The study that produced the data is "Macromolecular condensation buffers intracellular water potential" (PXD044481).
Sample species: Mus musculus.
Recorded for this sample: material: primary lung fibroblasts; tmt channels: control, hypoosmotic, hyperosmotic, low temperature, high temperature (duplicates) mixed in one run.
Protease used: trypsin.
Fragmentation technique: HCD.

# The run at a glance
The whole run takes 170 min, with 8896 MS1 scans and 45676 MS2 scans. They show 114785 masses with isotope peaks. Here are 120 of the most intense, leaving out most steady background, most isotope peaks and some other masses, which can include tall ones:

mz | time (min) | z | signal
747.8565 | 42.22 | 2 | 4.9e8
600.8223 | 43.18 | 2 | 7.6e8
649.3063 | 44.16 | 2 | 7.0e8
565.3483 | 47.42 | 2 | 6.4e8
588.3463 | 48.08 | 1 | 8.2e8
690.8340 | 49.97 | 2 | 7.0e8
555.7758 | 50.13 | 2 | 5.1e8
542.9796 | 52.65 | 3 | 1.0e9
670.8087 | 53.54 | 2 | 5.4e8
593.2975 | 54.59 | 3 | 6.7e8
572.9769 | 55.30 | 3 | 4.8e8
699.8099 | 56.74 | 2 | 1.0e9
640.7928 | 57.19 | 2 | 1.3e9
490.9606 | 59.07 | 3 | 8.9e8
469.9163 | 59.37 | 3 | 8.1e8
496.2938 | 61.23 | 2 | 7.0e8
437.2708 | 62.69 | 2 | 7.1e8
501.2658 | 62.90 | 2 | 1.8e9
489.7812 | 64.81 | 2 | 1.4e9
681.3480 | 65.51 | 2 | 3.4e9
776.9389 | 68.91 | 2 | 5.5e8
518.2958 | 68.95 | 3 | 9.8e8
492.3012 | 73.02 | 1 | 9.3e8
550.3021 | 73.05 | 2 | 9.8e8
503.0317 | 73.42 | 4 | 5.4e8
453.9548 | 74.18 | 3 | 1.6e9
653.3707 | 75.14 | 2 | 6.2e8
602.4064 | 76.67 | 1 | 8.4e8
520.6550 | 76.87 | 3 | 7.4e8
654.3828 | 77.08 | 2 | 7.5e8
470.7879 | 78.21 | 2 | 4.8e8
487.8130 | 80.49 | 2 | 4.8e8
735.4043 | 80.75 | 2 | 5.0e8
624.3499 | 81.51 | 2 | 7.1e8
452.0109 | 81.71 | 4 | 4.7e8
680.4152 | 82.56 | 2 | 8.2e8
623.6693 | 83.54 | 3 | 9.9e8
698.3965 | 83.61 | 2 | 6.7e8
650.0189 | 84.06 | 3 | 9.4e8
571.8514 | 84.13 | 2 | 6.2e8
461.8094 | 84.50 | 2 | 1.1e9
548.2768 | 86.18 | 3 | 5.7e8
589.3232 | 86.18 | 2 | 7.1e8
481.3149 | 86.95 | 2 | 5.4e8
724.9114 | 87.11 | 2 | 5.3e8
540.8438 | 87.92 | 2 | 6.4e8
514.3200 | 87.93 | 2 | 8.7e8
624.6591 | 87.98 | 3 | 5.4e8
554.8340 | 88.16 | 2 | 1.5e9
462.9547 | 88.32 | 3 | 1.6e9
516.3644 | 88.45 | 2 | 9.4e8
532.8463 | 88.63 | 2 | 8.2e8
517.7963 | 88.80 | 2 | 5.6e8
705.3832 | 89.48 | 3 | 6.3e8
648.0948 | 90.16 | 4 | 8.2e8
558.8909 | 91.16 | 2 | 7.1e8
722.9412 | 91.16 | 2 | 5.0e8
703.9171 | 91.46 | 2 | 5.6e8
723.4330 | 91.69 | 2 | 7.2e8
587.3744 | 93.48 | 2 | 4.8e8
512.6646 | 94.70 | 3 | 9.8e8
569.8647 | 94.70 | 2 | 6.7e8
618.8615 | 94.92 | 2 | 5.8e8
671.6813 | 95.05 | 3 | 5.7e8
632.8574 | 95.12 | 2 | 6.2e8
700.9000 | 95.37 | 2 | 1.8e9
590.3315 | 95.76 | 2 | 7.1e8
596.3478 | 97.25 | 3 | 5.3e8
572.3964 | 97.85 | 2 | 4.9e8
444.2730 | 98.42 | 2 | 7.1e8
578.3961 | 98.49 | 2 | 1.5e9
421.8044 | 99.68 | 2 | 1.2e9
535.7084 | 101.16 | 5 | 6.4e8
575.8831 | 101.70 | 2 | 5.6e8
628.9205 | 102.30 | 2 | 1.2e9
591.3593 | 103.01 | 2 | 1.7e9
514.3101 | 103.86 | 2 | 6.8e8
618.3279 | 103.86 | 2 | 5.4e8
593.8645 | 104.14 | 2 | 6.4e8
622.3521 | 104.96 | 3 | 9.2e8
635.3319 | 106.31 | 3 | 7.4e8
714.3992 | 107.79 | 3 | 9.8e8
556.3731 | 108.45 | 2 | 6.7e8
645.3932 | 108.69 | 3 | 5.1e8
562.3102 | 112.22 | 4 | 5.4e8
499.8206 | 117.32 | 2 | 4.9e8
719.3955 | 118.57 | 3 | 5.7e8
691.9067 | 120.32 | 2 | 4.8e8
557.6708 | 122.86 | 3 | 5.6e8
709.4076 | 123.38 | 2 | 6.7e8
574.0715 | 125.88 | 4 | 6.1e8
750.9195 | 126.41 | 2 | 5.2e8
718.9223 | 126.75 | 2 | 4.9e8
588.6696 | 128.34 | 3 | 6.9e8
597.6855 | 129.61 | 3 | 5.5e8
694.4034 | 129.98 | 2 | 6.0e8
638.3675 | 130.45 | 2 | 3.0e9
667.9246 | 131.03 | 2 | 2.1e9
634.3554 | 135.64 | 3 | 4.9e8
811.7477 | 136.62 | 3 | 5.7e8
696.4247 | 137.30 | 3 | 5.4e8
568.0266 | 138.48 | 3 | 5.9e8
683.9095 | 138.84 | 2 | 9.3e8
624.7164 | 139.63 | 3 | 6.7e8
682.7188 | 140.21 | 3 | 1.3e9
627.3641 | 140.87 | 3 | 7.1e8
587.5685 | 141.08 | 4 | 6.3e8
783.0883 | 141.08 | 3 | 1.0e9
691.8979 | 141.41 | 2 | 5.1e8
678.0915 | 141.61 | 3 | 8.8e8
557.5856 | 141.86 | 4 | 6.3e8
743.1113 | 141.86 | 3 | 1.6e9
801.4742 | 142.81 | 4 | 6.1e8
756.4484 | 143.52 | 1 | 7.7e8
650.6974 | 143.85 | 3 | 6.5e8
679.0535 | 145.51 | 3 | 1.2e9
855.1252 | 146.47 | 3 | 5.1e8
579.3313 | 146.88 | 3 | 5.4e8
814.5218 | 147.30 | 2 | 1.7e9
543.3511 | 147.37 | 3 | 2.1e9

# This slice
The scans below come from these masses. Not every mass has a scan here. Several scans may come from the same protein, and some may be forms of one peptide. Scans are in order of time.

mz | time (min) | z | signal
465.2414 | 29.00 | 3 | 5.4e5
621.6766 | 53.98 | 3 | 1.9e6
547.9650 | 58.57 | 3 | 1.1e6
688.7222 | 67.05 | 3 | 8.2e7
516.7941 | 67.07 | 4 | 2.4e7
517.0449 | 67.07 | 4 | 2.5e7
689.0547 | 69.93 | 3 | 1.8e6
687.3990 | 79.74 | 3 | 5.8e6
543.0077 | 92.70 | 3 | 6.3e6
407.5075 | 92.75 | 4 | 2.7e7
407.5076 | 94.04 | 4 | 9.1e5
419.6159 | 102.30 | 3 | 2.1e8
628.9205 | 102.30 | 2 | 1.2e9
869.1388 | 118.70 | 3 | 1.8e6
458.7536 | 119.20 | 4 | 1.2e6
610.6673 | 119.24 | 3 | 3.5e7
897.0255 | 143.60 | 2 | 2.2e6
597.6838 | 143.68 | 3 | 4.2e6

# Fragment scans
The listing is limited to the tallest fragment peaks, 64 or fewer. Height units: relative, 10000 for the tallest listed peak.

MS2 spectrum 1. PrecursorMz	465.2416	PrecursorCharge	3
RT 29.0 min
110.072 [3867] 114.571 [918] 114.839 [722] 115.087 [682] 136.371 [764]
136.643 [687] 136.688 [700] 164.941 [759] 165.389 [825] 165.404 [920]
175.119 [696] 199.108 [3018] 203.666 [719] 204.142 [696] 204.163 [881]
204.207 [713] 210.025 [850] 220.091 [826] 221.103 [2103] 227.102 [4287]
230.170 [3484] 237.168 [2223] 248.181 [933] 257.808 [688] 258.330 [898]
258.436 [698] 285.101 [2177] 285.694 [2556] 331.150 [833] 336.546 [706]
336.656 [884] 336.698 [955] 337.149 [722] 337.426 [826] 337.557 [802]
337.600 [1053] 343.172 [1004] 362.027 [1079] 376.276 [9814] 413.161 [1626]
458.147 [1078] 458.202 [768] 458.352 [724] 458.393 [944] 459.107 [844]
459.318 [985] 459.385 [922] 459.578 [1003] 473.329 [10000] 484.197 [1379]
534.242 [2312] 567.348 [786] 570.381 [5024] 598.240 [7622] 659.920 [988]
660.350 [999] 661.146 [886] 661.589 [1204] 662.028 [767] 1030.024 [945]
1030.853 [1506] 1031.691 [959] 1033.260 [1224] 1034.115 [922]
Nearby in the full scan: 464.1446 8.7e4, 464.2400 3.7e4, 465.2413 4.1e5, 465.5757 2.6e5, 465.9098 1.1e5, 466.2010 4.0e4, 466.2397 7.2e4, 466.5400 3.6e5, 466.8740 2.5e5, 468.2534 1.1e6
Fragment matches: 376.28 (y1 +K[+229.1629]), 473.33 (y2 +P), 237.17 (y2^2), 570.38 (y3 +P), 285.69 (y3^2), 285.10 (b2 +HM[+15.9949]), 413.16 (b3 +Q), 484.20 (b4 +A), 598.24 (b5 +N), 221.10 (b2-CH4SO), 534.24 (b5-CH4SO), 199.11 (internal PE-CO), 227.10 (internal PE), 110.07 (Imm-H), 230.17 (cleaved tag)
Peptide candidates:
1) HM[+15.9949]QANPEPPK[+229.1629], 95%

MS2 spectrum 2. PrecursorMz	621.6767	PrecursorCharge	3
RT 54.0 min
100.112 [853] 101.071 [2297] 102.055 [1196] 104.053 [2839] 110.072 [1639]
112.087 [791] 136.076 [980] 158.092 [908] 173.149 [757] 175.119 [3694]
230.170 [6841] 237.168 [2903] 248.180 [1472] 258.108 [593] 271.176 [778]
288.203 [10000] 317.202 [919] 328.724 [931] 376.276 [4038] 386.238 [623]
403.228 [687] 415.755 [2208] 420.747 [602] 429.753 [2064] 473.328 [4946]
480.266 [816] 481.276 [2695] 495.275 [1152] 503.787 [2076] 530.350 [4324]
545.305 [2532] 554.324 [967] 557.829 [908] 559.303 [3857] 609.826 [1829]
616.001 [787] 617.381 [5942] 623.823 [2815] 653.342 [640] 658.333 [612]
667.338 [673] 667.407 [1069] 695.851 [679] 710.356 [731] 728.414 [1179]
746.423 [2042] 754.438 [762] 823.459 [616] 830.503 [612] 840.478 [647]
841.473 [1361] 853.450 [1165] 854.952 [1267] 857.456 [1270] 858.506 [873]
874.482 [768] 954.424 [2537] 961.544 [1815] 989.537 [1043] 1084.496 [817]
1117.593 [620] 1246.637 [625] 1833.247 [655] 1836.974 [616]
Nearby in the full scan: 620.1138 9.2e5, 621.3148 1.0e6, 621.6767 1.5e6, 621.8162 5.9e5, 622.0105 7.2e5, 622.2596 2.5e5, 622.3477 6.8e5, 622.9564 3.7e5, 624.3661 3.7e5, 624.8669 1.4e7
Fragment matches: 376.28 (y1 +K[+229.1629]), 473.33 (y2 +P), 237.17 (y2^2), 530.35 (y3 +G), 617.38 (y4 +S), 746.42 (y5 +E), 874.48 (y6 +Q), 386.24 (b5^2), 858.51 (b6 +S), 429.75 (b6^2), 989.54 (b7 +M), 495.28 (b7^2), 1117.59 (b8 +Q), 559.30 (b8^2), 1246.64 (b9 +E), 623.82 (b9^2), 667.34 (b10^2 +S), 695.85 (b11^2 +G), 728.41 (y5-H2O), 857.46 (y6-NH3), 554.32 (b3-NH3), 667.41 (b4-NH3), 754.44 (b5-NH3), 841.47 (b6-NH3), 420.75 (b6-H2O^2), 658.33 (b10-H2O^2), 830.50 (a6), 961.54 (a7), 616.00 (precursor-NH3^3), 258.11 (internal QE), 101.07 (Imm-Q), 102.06 (Imm-E), 104.05 (Imm-M), 112.09 (Imm-R-NH3), 230.17 (cleaved tag)
Peptide candidates:
1) [+229.1629]-RQGISSMQESGPK[+229.1629], 99%

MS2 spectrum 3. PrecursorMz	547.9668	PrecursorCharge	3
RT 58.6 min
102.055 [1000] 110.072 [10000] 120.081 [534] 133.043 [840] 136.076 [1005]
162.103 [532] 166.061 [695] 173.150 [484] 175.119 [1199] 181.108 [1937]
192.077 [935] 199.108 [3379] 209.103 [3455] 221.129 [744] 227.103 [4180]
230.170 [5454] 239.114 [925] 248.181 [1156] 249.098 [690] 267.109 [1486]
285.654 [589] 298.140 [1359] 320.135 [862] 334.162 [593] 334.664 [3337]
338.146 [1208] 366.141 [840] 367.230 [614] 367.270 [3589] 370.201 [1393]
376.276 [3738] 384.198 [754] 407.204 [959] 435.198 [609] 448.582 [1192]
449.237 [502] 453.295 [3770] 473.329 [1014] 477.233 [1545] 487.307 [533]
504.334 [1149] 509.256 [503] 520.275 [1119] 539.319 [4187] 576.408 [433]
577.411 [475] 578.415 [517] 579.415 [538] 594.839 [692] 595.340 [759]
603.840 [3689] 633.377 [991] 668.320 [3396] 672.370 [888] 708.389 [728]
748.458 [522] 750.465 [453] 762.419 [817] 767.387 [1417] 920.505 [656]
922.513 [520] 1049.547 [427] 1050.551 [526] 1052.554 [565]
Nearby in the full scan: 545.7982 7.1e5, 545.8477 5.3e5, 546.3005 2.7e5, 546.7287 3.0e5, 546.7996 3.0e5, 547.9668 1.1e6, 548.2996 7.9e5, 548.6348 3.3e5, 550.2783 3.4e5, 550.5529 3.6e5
Fragment matches: 376.28 (y1 +K[+229.1629]), 504.33 (y2 +Q), 633.38 (y3 +E), 762.42 (y4 +E), 367.23 (b1 +[+229.1629]-H), 668.32 (b4 +EGD), 334.66 (b4^2), 767.39 (b5 +V), 384.20 (b5^2), 487.31 (y2-NH3), 102.06 (Imm-E), 110.07 (Imm-H), 230.17 (cleaved tag)
Peptide candidates:
1) [+229.1629]-HEGDVLEEQK[+229.1629], 99%

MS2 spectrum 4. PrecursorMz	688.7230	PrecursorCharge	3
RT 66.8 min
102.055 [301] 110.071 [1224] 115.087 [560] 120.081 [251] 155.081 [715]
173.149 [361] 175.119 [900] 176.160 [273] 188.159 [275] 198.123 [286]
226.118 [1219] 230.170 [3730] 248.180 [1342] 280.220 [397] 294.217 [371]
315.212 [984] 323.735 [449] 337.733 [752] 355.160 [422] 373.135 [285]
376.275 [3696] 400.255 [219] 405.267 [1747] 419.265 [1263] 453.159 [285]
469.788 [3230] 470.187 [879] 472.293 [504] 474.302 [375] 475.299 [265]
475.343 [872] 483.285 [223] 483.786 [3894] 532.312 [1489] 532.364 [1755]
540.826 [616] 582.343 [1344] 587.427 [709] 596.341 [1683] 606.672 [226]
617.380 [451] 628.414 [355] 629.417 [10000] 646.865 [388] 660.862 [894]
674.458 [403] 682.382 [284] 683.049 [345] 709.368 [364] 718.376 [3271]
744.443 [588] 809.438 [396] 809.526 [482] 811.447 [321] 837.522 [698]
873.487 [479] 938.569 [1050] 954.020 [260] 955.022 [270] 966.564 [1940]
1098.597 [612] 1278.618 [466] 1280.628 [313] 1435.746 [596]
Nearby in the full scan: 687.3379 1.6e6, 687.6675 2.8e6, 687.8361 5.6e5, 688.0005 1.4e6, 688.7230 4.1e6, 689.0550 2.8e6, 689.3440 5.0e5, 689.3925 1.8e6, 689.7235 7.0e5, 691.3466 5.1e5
Fragment matches: 376.28 (y1 +K[+229.1629]), 475.34 (y2 +V), 532.36 (y3 +G), 629.42 (y4 +P), 315.21 (y4^2), 744.44 (y5 +D), 873.49 (y6 +E), 1098.60 (y8 +PQ), 587.43 (b1 +[+229.1629]-K[+229.1629]), 294.22 (b1^2), 674.46 (b2 +S), 337.73 (b2^2), 837.52 (b3 +Y), 419.27 (b3^2), 966.56 (b4 +E), 483.79 (b4^2), 532.31 (b5^2 +P), 596.34 (b6^2 +Q), 660.86 (b7^2 +E), 1435.75 (b8 +D), 718.38 (b8^2), 709.37 (b8-H2O^2), 809.53 (a3), 938.57 (a4), 683.05 (precursor-NH3^3), 155.08 (internal PG), 198.12 (internal PQ-CO), 226.12 (internal PQ), 355.16 (internal EPQ), 373.14 (internal QED), 470.19 (internal PQED), 102.06 (Imm-E), 230.17 (cleaved tag)
Peptide candidates:
1) [+229.1629]-K[+229.1629]SYEPQEDPGVK[+229.1629], 99%

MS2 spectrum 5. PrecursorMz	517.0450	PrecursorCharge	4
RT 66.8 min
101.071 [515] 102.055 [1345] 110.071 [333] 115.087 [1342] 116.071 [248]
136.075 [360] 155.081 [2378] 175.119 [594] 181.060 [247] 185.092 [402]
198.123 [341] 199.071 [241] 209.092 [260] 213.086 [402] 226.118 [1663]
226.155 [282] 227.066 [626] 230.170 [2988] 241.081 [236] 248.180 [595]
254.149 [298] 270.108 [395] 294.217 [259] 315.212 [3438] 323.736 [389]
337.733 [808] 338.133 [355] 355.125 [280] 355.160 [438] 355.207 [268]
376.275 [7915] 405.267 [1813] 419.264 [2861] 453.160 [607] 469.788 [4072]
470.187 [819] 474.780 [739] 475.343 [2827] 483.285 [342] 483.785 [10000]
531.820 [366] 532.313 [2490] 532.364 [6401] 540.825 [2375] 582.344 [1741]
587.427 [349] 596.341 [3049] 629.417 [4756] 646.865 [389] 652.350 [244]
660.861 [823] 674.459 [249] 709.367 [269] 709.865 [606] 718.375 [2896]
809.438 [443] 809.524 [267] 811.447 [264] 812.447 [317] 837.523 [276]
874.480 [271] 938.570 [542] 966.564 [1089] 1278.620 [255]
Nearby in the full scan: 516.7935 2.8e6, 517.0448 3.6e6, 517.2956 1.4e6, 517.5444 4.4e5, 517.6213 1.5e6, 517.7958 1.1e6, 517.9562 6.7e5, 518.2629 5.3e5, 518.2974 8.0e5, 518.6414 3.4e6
Fragment matches: 376.28 (y1 +K[+229.1629]), 475.34 (y2 +V), 532.36 (y3 +G), 629.42 (y4 +P), 315.21 (y4^2), 587.43 (b1 +[+229.1629]-K[+229.1629]), 294.22 (b1^2), 674.46 (b2 +S), 337.73 (b2^2), 837.52 (b3 +Y), 419.26 (b3^2), 966.56 (b4 +E), 483.79 (b4^2), 532.31 (b5^2 +P), 596.34 (b6^2 +Q), 660.86 (b7^2 +E), 718.38 (b8^2 +D), 474.78 (b4-H2O^2), 652.35 (b7-NH3^2), 709.37 (b8-H2O^2), 709.87 (b8-NH3^2), 809.52 (a3), 938.57 (a4), 155.08 (internal PG), 185.09 (internal DP-CO), 198.12 (internal PQ-CO), 213.09 (internal DP), 226.12 (internal PQ), 254.15 (internal PGV), 270.11 (internal DPG), 355.16 (internal EPQ), 470.19 (internal PQED), 101.07 (Imm-Q), 102.06 (Imm-E), 136.08 (Imm-Y), 230.17 (cleaved tag)
Peptide candidates:
1) [+229.1629]-K[+229.1629]SYEPQEDPGVK[+229.1629] selected as M+1, 99%

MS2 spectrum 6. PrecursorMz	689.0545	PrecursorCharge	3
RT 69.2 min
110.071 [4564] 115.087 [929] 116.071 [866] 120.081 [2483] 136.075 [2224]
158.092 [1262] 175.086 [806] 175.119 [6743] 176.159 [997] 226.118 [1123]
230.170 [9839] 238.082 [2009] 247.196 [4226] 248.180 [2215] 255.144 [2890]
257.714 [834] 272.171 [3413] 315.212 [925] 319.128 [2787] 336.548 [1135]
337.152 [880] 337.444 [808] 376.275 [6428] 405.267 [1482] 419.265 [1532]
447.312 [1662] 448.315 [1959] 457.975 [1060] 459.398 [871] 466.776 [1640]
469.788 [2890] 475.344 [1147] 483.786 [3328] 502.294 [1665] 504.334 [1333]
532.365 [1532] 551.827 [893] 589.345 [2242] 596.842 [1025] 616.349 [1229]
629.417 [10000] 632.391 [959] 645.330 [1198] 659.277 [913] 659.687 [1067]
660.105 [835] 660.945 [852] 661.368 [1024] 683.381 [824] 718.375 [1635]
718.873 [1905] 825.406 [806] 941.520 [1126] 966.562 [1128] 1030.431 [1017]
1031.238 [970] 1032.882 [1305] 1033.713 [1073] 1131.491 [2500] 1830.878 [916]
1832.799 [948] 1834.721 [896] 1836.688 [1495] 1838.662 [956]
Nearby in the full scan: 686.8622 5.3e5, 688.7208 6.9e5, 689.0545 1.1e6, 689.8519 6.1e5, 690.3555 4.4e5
Fragment matches: 376.28 (y1 +K[+229.1629]), 475.34 (y2 +V), 532.37 (y3 +G), 629.42 (y4 +P), 315.21 (y4^2), 419.27 (b3^2 +[+229.1629]-K[+229.1629]SY), 966.56 (b4 +E), 483.79 (b4^2), 718.38 (b8^2), 136.08 (Imm-Y), 230.17 (cleaved tag), 718.87 (b8^2 isotope)
Peptide candidates:
1) [+229.1629]-K[+229.1629]SYEPQEDPGVK[+229.1629] selected as M+1, 70%
2) [+229.1629]-K[+229.1629]SYEPQ[+0.9840]EDPGVK[+229.1629], 20%
Either deamidation, or the instrument picked a heavier isotope.

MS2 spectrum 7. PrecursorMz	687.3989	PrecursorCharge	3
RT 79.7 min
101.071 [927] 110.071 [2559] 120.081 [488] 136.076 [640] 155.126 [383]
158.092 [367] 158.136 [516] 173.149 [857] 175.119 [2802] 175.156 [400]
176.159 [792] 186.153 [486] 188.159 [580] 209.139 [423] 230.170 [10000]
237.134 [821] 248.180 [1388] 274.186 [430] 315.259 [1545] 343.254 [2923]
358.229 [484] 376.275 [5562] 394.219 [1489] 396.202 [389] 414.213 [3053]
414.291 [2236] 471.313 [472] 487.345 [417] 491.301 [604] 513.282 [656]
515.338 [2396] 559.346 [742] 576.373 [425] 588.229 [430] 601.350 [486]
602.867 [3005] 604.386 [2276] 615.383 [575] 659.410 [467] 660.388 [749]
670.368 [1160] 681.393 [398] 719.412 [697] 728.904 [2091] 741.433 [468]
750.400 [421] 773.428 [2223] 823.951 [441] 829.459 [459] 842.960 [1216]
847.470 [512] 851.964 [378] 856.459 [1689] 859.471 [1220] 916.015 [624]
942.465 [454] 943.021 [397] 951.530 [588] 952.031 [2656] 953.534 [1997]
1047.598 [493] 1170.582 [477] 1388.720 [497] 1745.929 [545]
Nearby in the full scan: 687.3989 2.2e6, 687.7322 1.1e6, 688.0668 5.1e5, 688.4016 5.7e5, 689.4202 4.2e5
Fragment matches: 376.28 (y1 +K[+229.1629]), 491.30 (y2 +D), 604.39 (y3 +I), 719.41 (y4 +D), 847.47 (y5 +Q), 602.87 (y6^2 +K[+229.1629]), 773.43 (y9^2 +PED), 823.95 (y10^2 +T), 859.47 (y11^2 +A), 343.25 (b1 +[+229.1629]-L), 414.29 (b2 +A), 515.34 (b3 +T), 741.43 (b5 +PE), 856.46 (b6 +D), 728.90 (b9^2 +K[+229.1629]QD), 842.96 (b11^2 +ID), 829.46 (y5-H2O), 315.26 (a1), 487.35 (a3), 681.39 (precursor-H2O^3), 601.35 (internal DK[+229.1629]Q), 942.47 (internal PEDK[+229.1629]QD), 101.07 (Imm-Q), 230.17 (cleaved tag)
Peptide candidates:
1) [+229.1629]-LATPEDK[+229.1629]QDIDK[+229.1629], 99%

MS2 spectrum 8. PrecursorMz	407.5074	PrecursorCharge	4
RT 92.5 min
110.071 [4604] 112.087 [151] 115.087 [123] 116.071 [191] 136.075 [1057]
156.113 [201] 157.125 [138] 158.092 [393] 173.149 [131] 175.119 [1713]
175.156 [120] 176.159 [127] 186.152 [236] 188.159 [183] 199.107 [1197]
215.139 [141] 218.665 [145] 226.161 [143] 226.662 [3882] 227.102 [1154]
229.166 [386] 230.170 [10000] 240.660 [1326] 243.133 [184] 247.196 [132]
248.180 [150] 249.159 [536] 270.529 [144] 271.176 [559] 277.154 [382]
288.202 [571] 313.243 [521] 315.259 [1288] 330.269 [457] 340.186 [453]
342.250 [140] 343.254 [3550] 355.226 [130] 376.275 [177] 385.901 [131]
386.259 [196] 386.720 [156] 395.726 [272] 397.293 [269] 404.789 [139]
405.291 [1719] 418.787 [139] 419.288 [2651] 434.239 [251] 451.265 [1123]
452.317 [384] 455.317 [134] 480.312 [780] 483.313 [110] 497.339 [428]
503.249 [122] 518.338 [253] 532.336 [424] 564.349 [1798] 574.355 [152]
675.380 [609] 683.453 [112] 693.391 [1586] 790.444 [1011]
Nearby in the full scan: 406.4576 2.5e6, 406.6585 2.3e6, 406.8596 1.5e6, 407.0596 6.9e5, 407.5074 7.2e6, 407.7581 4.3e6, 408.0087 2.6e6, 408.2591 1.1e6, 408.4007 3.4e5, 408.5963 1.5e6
Fragment matches: 175.12 (y1 +R), 288.20 (y2 +L), 451.27 (y3 +Y), 564.35 (y4 +L), 693.39 (y5 +E), 790.44 (y6 +P), 395.73 (y6^2), 574.36 (y7^2 +K[+229.1629]), 343.25 (b1 +[+229.1629]-L), 480.31 (b2 +H), 240.66 (b2^2), 419.29 (b3^2 +K[+229.1629]), 532.34 (b5^2 +PE), 355.23 (b5^3), 158.09 (y1-NH3), 271.18 (y2-NH3), 434.24 (y3-NH3), 675.38 (y5-H2O), 386.72 (y6-H2O^2), 315.26 (a1), 452.32 (a2), 199.11 (internal PE-CO), 215.14 (internal EL-CO), 227.10 (internal PE), 243.13 (internal EL), 249.16 (internal LY-CO), 277.15 (internal LY), 340.19 (internal PEL), 455.32 (internal K[+229.1629]P), 503.25 (internal PELY), 110.07 (Imm-H), 112.09 (Imm-R-NH3), 136.08 (Imm-Y), 230.17 (cleaved tag)
Peptide candidates:
1) [+229.1629]-LHK[+229.1629]PELYLR, 99%

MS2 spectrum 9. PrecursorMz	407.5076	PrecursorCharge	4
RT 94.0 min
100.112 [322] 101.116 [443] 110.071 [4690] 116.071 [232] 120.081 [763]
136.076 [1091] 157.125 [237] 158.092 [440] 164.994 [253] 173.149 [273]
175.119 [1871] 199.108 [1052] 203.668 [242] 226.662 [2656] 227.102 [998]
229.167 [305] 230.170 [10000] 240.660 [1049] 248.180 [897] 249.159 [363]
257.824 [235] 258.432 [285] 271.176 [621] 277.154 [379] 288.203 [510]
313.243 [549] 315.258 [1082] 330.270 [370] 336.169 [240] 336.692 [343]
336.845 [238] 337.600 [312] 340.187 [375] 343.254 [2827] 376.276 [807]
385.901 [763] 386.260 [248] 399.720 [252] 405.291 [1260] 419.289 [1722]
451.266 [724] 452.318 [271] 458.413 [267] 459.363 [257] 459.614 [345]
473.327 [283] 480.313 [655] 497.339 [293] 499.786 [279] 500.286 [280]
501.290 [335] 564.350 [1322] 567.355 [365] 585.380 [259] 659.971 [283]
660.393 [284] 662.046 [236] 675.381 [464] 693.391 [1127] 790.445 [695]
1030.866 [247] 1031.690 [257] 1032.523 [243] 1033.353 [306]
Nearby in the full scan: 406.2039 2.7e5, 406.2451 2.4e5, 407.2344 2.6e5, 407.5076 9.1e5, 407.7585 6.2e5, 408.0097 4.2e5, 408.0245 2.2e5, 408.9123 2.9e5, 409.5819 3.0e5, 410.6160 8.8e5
Same precursor as scan 8, but 2 min later. Recurring here: that scan's b2^2, b3^2, y1, y2, y3, y4, y5 and y6.
Fragment matches: 175.12 (y1 +R), 288.20 (y2 +L), 451.27 (y3 +Y), 564.35 (y4 +L), 693.39 (y5 +E), 790.45 (y6 +P), 343.25 (b1 +[+229.1629]-L), 480.31 (b2 +H), 240.66 (b2^2), 419.29 (b3^2 +K[+229.1629]), 158.09 (y1-NH3), 271.18 (y2-NH3), 675.38 (y5-H2O), 315.26 (a1), 452.32 (a2), 199.11 (internal PE-CO), 227.10 (internal PE), 249.16 (internal LY-CO), 277.15 (internal LY), 340.19 (internal PEL), 110.07 (Imm-H), 136.08 (Imm-Y), 230.17 (cleaved tag)
Peptide candidates:
1) [+229.1629]-LHK[+229.1629]PELYLR, 99%

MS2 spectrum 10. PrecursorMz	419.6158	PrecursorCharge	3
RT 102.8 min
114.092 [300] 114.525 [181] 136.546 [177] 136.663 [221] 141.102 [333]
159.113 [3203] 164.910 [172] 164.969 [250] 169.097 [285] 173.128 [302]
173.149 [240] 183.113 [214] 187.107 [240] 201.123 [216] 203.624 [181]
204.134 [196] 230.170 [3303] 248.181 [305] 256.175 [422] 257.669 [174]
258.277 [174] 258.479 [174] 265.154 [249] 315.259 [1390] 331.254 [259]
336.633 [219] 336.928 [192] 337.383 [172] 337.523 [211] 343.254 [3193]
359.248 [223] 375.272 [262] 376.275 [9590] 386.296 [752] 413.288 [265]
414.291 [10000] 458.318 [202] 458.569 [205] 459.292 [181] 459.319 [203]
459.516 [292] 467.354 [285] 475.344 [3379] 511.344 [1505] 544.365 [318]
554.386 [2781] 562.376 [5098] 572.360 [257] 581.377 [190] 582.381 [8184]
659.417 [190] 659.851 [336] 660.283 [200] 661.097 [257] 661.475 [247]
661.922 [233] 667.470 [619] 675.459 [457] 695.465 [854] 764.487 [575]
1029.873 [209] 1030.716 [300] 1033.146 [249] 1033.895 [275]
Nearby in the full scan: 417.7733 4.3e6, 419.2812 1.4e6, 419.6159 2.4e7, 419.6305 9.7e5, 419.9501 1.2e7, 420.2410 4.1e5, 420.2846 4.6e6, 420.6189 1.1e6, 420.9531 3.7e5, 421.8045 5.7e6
Fragment matches: 376.28 (y1 +K[+229.1629]), 475.34 (y2 +V), 562.38 (y3 +S), 675.46 (y4 +L), 343.25 (b1 +[+229.1629]-L), 414.29 (b2 +A), 511.34 (b3 +P), 582.38 (b4 +A), 695.47 (b5 +L), 359.25 (y1-NH3), 458.32 (y2-NH3), 544.37 (y3-H2O), 764.49 (b6-H2O), 315.26 (a1), 386.30 (a2), 554.39 (a4), 667.47 (a5), 141.10 (internal AP-CO), 159.11 (internal SV-CO), 169.10 (internal AP), 173.13 (internal LS-CO), 183.11 (internal LS-H2O), 187.11 (internal SV), 201.12 (internal LS), 230.17 (cleaved tag)
Peptide candidates:
1) [+229.1629]-LAPALSVK[+229.1629], 99%

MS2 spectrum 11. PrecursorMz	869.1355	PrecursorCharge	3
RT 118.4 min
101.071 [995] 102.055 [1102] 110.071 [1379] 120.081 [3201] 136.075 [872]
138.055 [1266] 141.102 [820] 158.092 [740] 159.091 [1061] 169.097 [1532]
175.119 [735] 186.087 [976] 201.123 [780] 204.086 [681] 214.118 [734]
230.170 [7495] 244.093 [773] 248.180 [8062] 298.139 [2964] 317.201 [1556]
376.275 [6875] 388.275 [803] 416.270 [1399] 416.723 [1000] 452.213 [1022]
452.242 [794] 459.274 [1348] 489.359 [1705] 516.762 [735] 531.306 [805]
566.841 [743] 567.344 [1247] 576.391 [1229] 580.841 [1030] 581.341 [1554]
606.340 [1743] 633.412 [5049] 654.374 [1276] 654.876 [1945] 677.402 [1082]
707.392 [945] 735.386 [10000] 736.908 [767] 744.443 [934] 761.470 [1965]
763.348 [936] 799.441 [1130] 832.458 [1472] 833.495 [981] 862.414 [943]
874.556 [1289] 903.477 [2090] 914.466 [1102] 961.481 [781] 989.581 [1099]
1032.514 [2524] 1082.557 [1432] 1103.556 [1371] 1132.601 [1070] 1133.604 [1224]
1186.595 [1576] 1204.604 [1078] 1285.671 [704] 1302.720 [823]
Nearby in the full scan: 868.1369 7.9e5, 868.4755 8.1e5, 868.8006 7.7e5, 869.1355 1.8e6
Fragment matches: 376.28 (y1 +K[+229.1629]), 489.36 (y2 +L), 576.39 (y3 +S), 633.41 (y4 +G), 761.47 (y5 +Q), 874.56 (y6 +L), 989.58 (y7 +D), 1302.72 (y10 +NAQ), 459.27 (b3 +[+229.1629]-TGA), 606.34 (b4 +F), 735.39 (b5 +E), 903.48 (b7 +PA), 1032.51 (b8 +E), 1103.56 (b9 +A), 1204.60 (b10 +T), 744.44 (y5-NH3), 1186.60 (b10-H2O), 1285.67 (b11-H2O), 707.39 (a5), 141.10 (internal PA-CO), 158.09 (internal NA-CO), 169.10 (internal PA), 186.09 (internal NA), 201.12 (internal TV), 214.12 (internal VN), 244.09 (internal QD), 298.14 (internal EPA), 101.07 (Imm-Q), 102.06 (Imm-E), 120.08 (Imm-F), 230.17 (cleaved tag)
Peptide candidates:
1) [+229.1629]-TGAFEPAEATVNAQDLQGSLK[+229.1629], 99%

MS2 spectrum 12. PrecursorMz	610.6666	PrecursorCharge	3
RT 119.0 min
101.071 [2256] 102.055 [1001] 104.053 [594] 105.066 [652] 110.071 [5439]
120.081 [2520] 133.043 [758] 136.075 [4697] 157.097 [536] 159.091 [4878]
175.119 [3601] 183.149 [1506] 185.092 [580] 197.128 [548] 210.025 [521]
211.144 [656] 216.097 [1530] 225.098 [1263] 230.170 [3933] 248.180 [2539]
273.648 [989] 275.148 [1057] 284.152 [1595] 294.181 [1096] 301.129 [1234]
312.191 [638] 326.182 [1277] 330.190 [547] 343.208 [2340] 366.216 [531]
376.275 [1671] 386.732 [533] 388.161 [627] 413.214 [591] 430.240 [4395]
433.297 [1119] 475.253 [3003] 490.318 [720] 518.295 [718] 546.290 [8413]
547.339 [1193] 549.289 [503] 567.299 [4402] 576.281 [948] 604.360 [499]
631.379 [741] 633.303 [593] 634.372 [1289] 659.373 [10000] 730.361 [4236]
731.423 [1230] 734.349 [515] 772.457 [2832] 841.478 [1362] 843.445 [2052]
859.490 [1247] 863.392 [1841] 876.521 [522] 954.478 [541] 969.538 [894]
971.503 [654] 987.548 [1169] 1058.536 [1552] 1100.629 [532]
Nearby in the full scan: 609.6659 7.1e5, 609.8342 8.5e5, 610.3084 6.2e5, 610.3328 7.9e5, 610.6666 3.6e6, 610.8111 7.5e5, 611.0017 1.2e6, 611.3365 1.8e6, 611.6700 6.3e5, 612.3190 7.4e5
Fragment matches: 175.12 (y1 +R), 343.21 (y3 +PA), 430.24 (y4 +S), 567.30 (y5 +H), 284.15 (y5^2), 730.36 (y6 +Y), 843.45 (y7 +L), 971.50 (y8 +Q), 1058.54 (y9 +S), 475.25 (b2 +[+229.1629]-NM), 546.29 (b3 +A), 659.37 (b4 +L), 772.46 (b5 +L), 859.49 (b6 +S), 987.55 (b7 +Q), 1100.63 (b8 +L), 326.18 (y3-NH3), 413.21 (y4-NH3), 549.29 (y5-H2O), 275.15 (y5-H2O^2), 954.48 (y8-NH3), 841.48 (b6-H2O), 969.54 (b7-H2O), 518.30 (a3), 631.38 (a4), 157.10 (internal SP-CO), 185.09 (internal SP), 216.10 (internal SQ), 225.10 (internal HS), 301.13 (internal YH), 388.16 (internal YHS), 101.07 (Imm-Q), 104.05 (Imm-M), 110.07 (Imm-H), 136.08 (Imm-Y), 230.17 (cleaved tag)
Peptide candidates:
1) [+229.1629]-NMALLSQLYHSPAR, 99%

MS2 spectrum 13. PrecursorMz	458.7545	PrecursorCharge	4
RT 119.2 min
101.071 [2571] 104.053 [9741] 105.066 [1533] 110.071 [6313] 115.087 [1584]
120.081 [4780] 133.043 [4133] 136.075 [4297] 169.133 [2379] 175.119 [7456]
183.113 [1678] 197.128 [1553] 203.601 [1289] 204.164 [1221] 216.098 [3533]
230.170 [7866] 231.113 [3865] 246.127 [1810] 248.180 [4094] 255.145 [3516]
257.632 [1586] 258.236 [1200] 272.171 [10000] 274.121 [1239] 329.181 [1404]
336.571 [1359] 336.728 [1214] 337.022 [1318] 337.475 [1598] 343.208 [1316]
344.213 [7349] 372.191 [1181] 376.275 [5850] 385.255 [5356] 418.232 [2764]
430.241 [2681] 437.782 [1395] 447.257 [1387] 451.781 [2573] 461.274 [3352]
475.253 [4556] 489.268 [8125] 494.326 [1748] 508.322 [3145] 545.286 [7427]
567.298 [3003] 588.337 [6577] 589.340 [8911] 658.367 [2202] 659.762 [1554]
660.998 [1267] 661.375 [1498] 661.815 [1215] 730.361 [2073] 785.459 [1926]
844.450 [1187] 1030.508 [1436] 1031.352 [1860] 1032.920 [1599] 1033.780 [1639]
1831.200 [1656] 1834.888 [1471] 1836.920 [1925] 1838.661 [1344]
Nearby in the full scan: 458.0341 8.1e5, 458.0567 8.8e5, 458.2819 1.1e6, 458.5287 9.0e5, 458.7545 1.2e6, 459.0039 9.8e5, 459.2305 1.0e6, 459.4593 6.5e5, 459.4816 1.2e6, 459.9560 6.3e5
Fragment matches: 175.12 (y1 +R), 343.21 (y3 +PA), 430.24 (y4 +S), 567.30 (y5 +H), 730.36 (y6 +Y), 344.21 (b1 +[+229.1629]-N), 475.25 (b2 +M), 447.26 (a2), 329.18 (internal LSQ), 101.07 (Imm-Q), 104.05 (Imm-M), 110.07 (Imm-H), 136.08 (Imm-Y), 230.17 (cleaved tag)
Peptide candidates:
1) [+229.1629]-NMALLSQLYHSPAR selected as M+2, 90%

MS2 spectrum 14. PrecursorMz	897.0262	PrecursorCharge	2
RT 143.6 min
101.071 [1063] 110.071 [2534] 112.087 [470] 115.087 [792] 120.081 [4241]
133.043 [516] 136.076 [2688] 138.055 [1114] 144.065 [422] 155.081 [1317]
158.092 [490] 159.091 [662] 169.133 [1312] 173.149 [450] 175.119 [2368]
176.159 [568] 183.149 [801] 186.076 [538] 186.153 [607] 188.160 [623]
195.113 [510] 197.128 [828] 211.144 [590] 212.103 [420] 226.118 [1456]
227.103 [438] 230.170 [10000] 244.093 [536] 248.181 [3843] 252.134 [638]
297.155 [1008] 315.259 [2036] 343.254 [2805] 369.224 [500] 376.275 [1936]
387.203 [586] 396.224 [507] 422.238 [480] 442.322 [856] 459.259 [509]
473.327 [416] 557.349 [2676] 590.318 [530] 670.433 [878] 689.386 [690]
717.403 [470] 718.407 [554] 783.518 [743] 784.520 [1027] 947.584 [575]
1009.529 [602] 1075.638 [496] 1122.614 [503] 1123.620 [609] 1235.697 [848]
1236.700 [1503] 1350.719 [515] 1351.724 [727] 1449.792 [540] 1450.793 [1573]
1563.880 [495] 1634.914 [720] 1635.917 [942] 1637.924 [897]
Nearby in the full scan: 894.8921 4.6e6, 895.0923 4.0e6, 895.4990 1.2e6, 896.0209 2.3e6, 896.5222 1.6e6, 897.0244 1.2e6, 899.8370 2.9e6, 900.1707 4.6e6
Fragment matches: 175.12 (y1 +R), 717.40 (y6), 343.25 (b1 +[+229.1629]-I), 442.32 (b2 +V), 557.35 (b3 +D), 670.43 (b4 +I), 783.52 (b5 +I), 158.09 (y1-NH3), 315.26 (a1), 297.16 (internal PQA), 396.22 (internal PQAV), 101.07 (Imm-Q), 112.09 (Imm-R-NH3), 120.08 (Imm-F), 136.08 (Imm-Y), 230.17 (cleaved tag), 718.41 (y6 isotope), 784.52 (b5 isotope)
Peptide candidates:
1) [+229.1629]-IVDIIYQPQAVFR selected as M+2, 80%
2) [+229.1629]-IVDIIYQ[+0.9840]PQAVFR selected as M+1, 20%
Either deamidation, or the instrument picked a heavier isotope.

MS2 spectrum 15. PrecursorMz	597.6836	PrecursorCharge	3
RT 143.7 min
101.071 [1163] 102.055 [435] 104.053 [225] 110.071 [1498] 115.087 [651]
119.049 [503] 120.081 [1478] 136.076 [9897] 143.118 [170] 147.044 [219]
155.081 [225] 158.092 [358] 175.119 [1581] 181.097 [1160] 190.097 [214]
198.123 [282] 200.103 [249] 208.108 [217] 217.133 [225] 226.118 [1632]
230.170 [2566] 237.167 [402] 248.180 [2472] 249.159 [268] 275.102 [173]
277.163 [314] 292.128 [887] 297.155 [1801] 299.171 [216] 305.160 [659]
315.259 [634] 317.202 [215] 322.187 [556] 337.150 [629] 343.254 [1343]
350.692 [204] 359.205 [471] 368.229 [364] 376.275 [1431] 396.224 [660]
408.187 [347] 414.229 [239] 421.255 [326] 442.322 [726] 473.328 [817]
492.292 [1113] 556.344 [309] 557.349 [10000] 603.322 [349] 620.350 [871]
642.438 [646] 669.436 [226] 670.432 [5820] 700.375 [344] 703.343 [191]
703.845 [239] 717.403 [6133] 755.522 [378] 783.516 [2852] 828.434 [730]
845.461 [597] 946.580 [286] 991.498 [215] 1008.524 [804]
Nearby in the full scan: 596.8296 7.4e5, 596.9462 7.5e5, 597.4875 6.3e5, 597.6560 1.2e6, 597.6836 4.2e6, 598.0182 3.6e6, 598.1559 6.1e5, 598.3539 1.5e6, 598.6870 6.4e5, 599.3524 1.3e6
Fragment matches: 175.12 (y1 +R), 322.19 (y2 +F), 421.26 (y3 +V), 492.29 (y4 +A), 620.35 (y5 +Q), 717.40 (y6 +P), 359.21 (y6^2), 845.46 (y7 +Q), 1008.52 (y8 +Y), 343.25 (b1 +[+229.1629]-I), 442.32 (b2 +V), 557.35 (b3 +D), 670.43 (b4 +I), 783.52 (b5 +I), 946.58 (b6 +Y), 158.09 (y1-NH3), 305.16 (y2-NH3), 603.32 (y5-NH3), 700.38 (y6-NH3), 350.69 (y6-NH3^2), 828.43 (y7-NH3), 991.50 (y8-NH3), 315.26 (a1), 642.44 (a4), 755.52 (a5), 198.12 (internal QP-CO), 200.10 (internal QA), 226.12 (internal QP), 292.13 (internal YQ), 297.16 (internal PQA), 299.17 (internal QAV), 396.22 (internal PQAV), 101.07 (Imm-Q), 120.08 (Imm-F), 136.08 (Imm-Y), 230.17 (cleaved tag)
Peptide candidates:
1) [+229.1629]-IVDIIYQPQAVFR, 99%

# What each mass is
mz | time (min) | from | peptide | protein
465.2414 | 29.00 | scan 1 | HM[+15.9949]QANPEPPK[+229.1629] | Rsu1
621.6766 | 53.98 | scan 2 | [+229.1629]-RQGISSMQESGPK[+229.1629] | Gtf2e2
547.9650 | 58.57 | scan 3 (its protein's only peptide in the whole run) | [+229.1629]-HEGDVLEEQK[+229.1629] | Znf280d (rests on one peptide)
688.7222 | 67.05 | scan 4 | [+229.1629]-K[+229.1629]SYEPQEDPGVK[+229.1629] | Taldo1
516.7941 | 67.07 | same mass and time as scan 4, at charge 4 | [+229.1629]-K[+229.1629]SYEPQEDPGVK[+229.1629] | Taldo1
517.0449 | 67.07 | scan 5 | [+229.1629]-K[+229.1629]SYEPQEDPGVK[+229.1629] selected as M+1 | Taldo1
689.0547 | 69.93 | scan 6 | [+229.1629]-K[+229.1629]SYEPQEDPGVK[+229.1629] selected as M+1 (uncertain) | Taldo1
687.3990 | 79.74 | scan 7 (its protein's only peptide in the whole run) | [+229.1629]-LATPEDK[+229.1629]QDIDK[+229.1629] | Septin5 (rests on one peptide)
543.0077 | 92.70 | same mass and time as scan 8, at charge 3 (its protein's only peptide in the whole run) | [+229.1629]-LHK[+229.1629]PELYLR | Ivl (rests on one peptide)
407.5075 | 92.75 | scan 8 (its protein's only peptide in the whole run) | [+229.1629]-LHK[+229.1629]PELYLR | Ivl (rests on one peptide)
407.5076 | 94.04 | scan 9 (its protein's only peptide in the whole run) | [+229.1629]-LHK[+229.1629]PELYLR | Ivl (rests on one peptide)
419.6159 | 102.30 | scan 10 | [+229.1629]-LAPALSVK[+229.1629] | Taldo1
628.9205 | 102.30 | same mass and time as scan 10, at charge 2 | [+229.1629]-LAPALSVK[+229.1629] | Taldo1
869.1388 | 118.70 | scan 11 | [+229.1629]-TGAFEPAEATVNAQDLQGSLK[+229.1629] | Nle1
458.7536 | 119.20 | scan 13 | [+229.1629]-NMALLSQLYHSPAR selected as M+2 | Elavl1
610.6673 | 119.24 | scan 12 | [+229.1629]-NMALLSQLYHSPAR | Elavl1
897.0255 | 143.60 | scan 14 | [+229.1629]-IVDIIYQPQAVFR selected as M+2 (uncertain) | Nle1
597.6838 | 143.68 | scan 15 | [+229.1629]-IVDIIYQPQAVFR | Nle1

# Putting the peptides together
- Scans 4, 5, 6 and 10: 2 peptides of Transaldolase (Taldo1, Q93092). These scans cover residues 204-215 and 270-277 of its 337 residues.
- Scans 11, 14 and 15: 2 peptides of Notchless protein homolog 1 (Nle1, Q8VEJ4). These scans cover residues 87-99 and 303-323 of its 485 residues.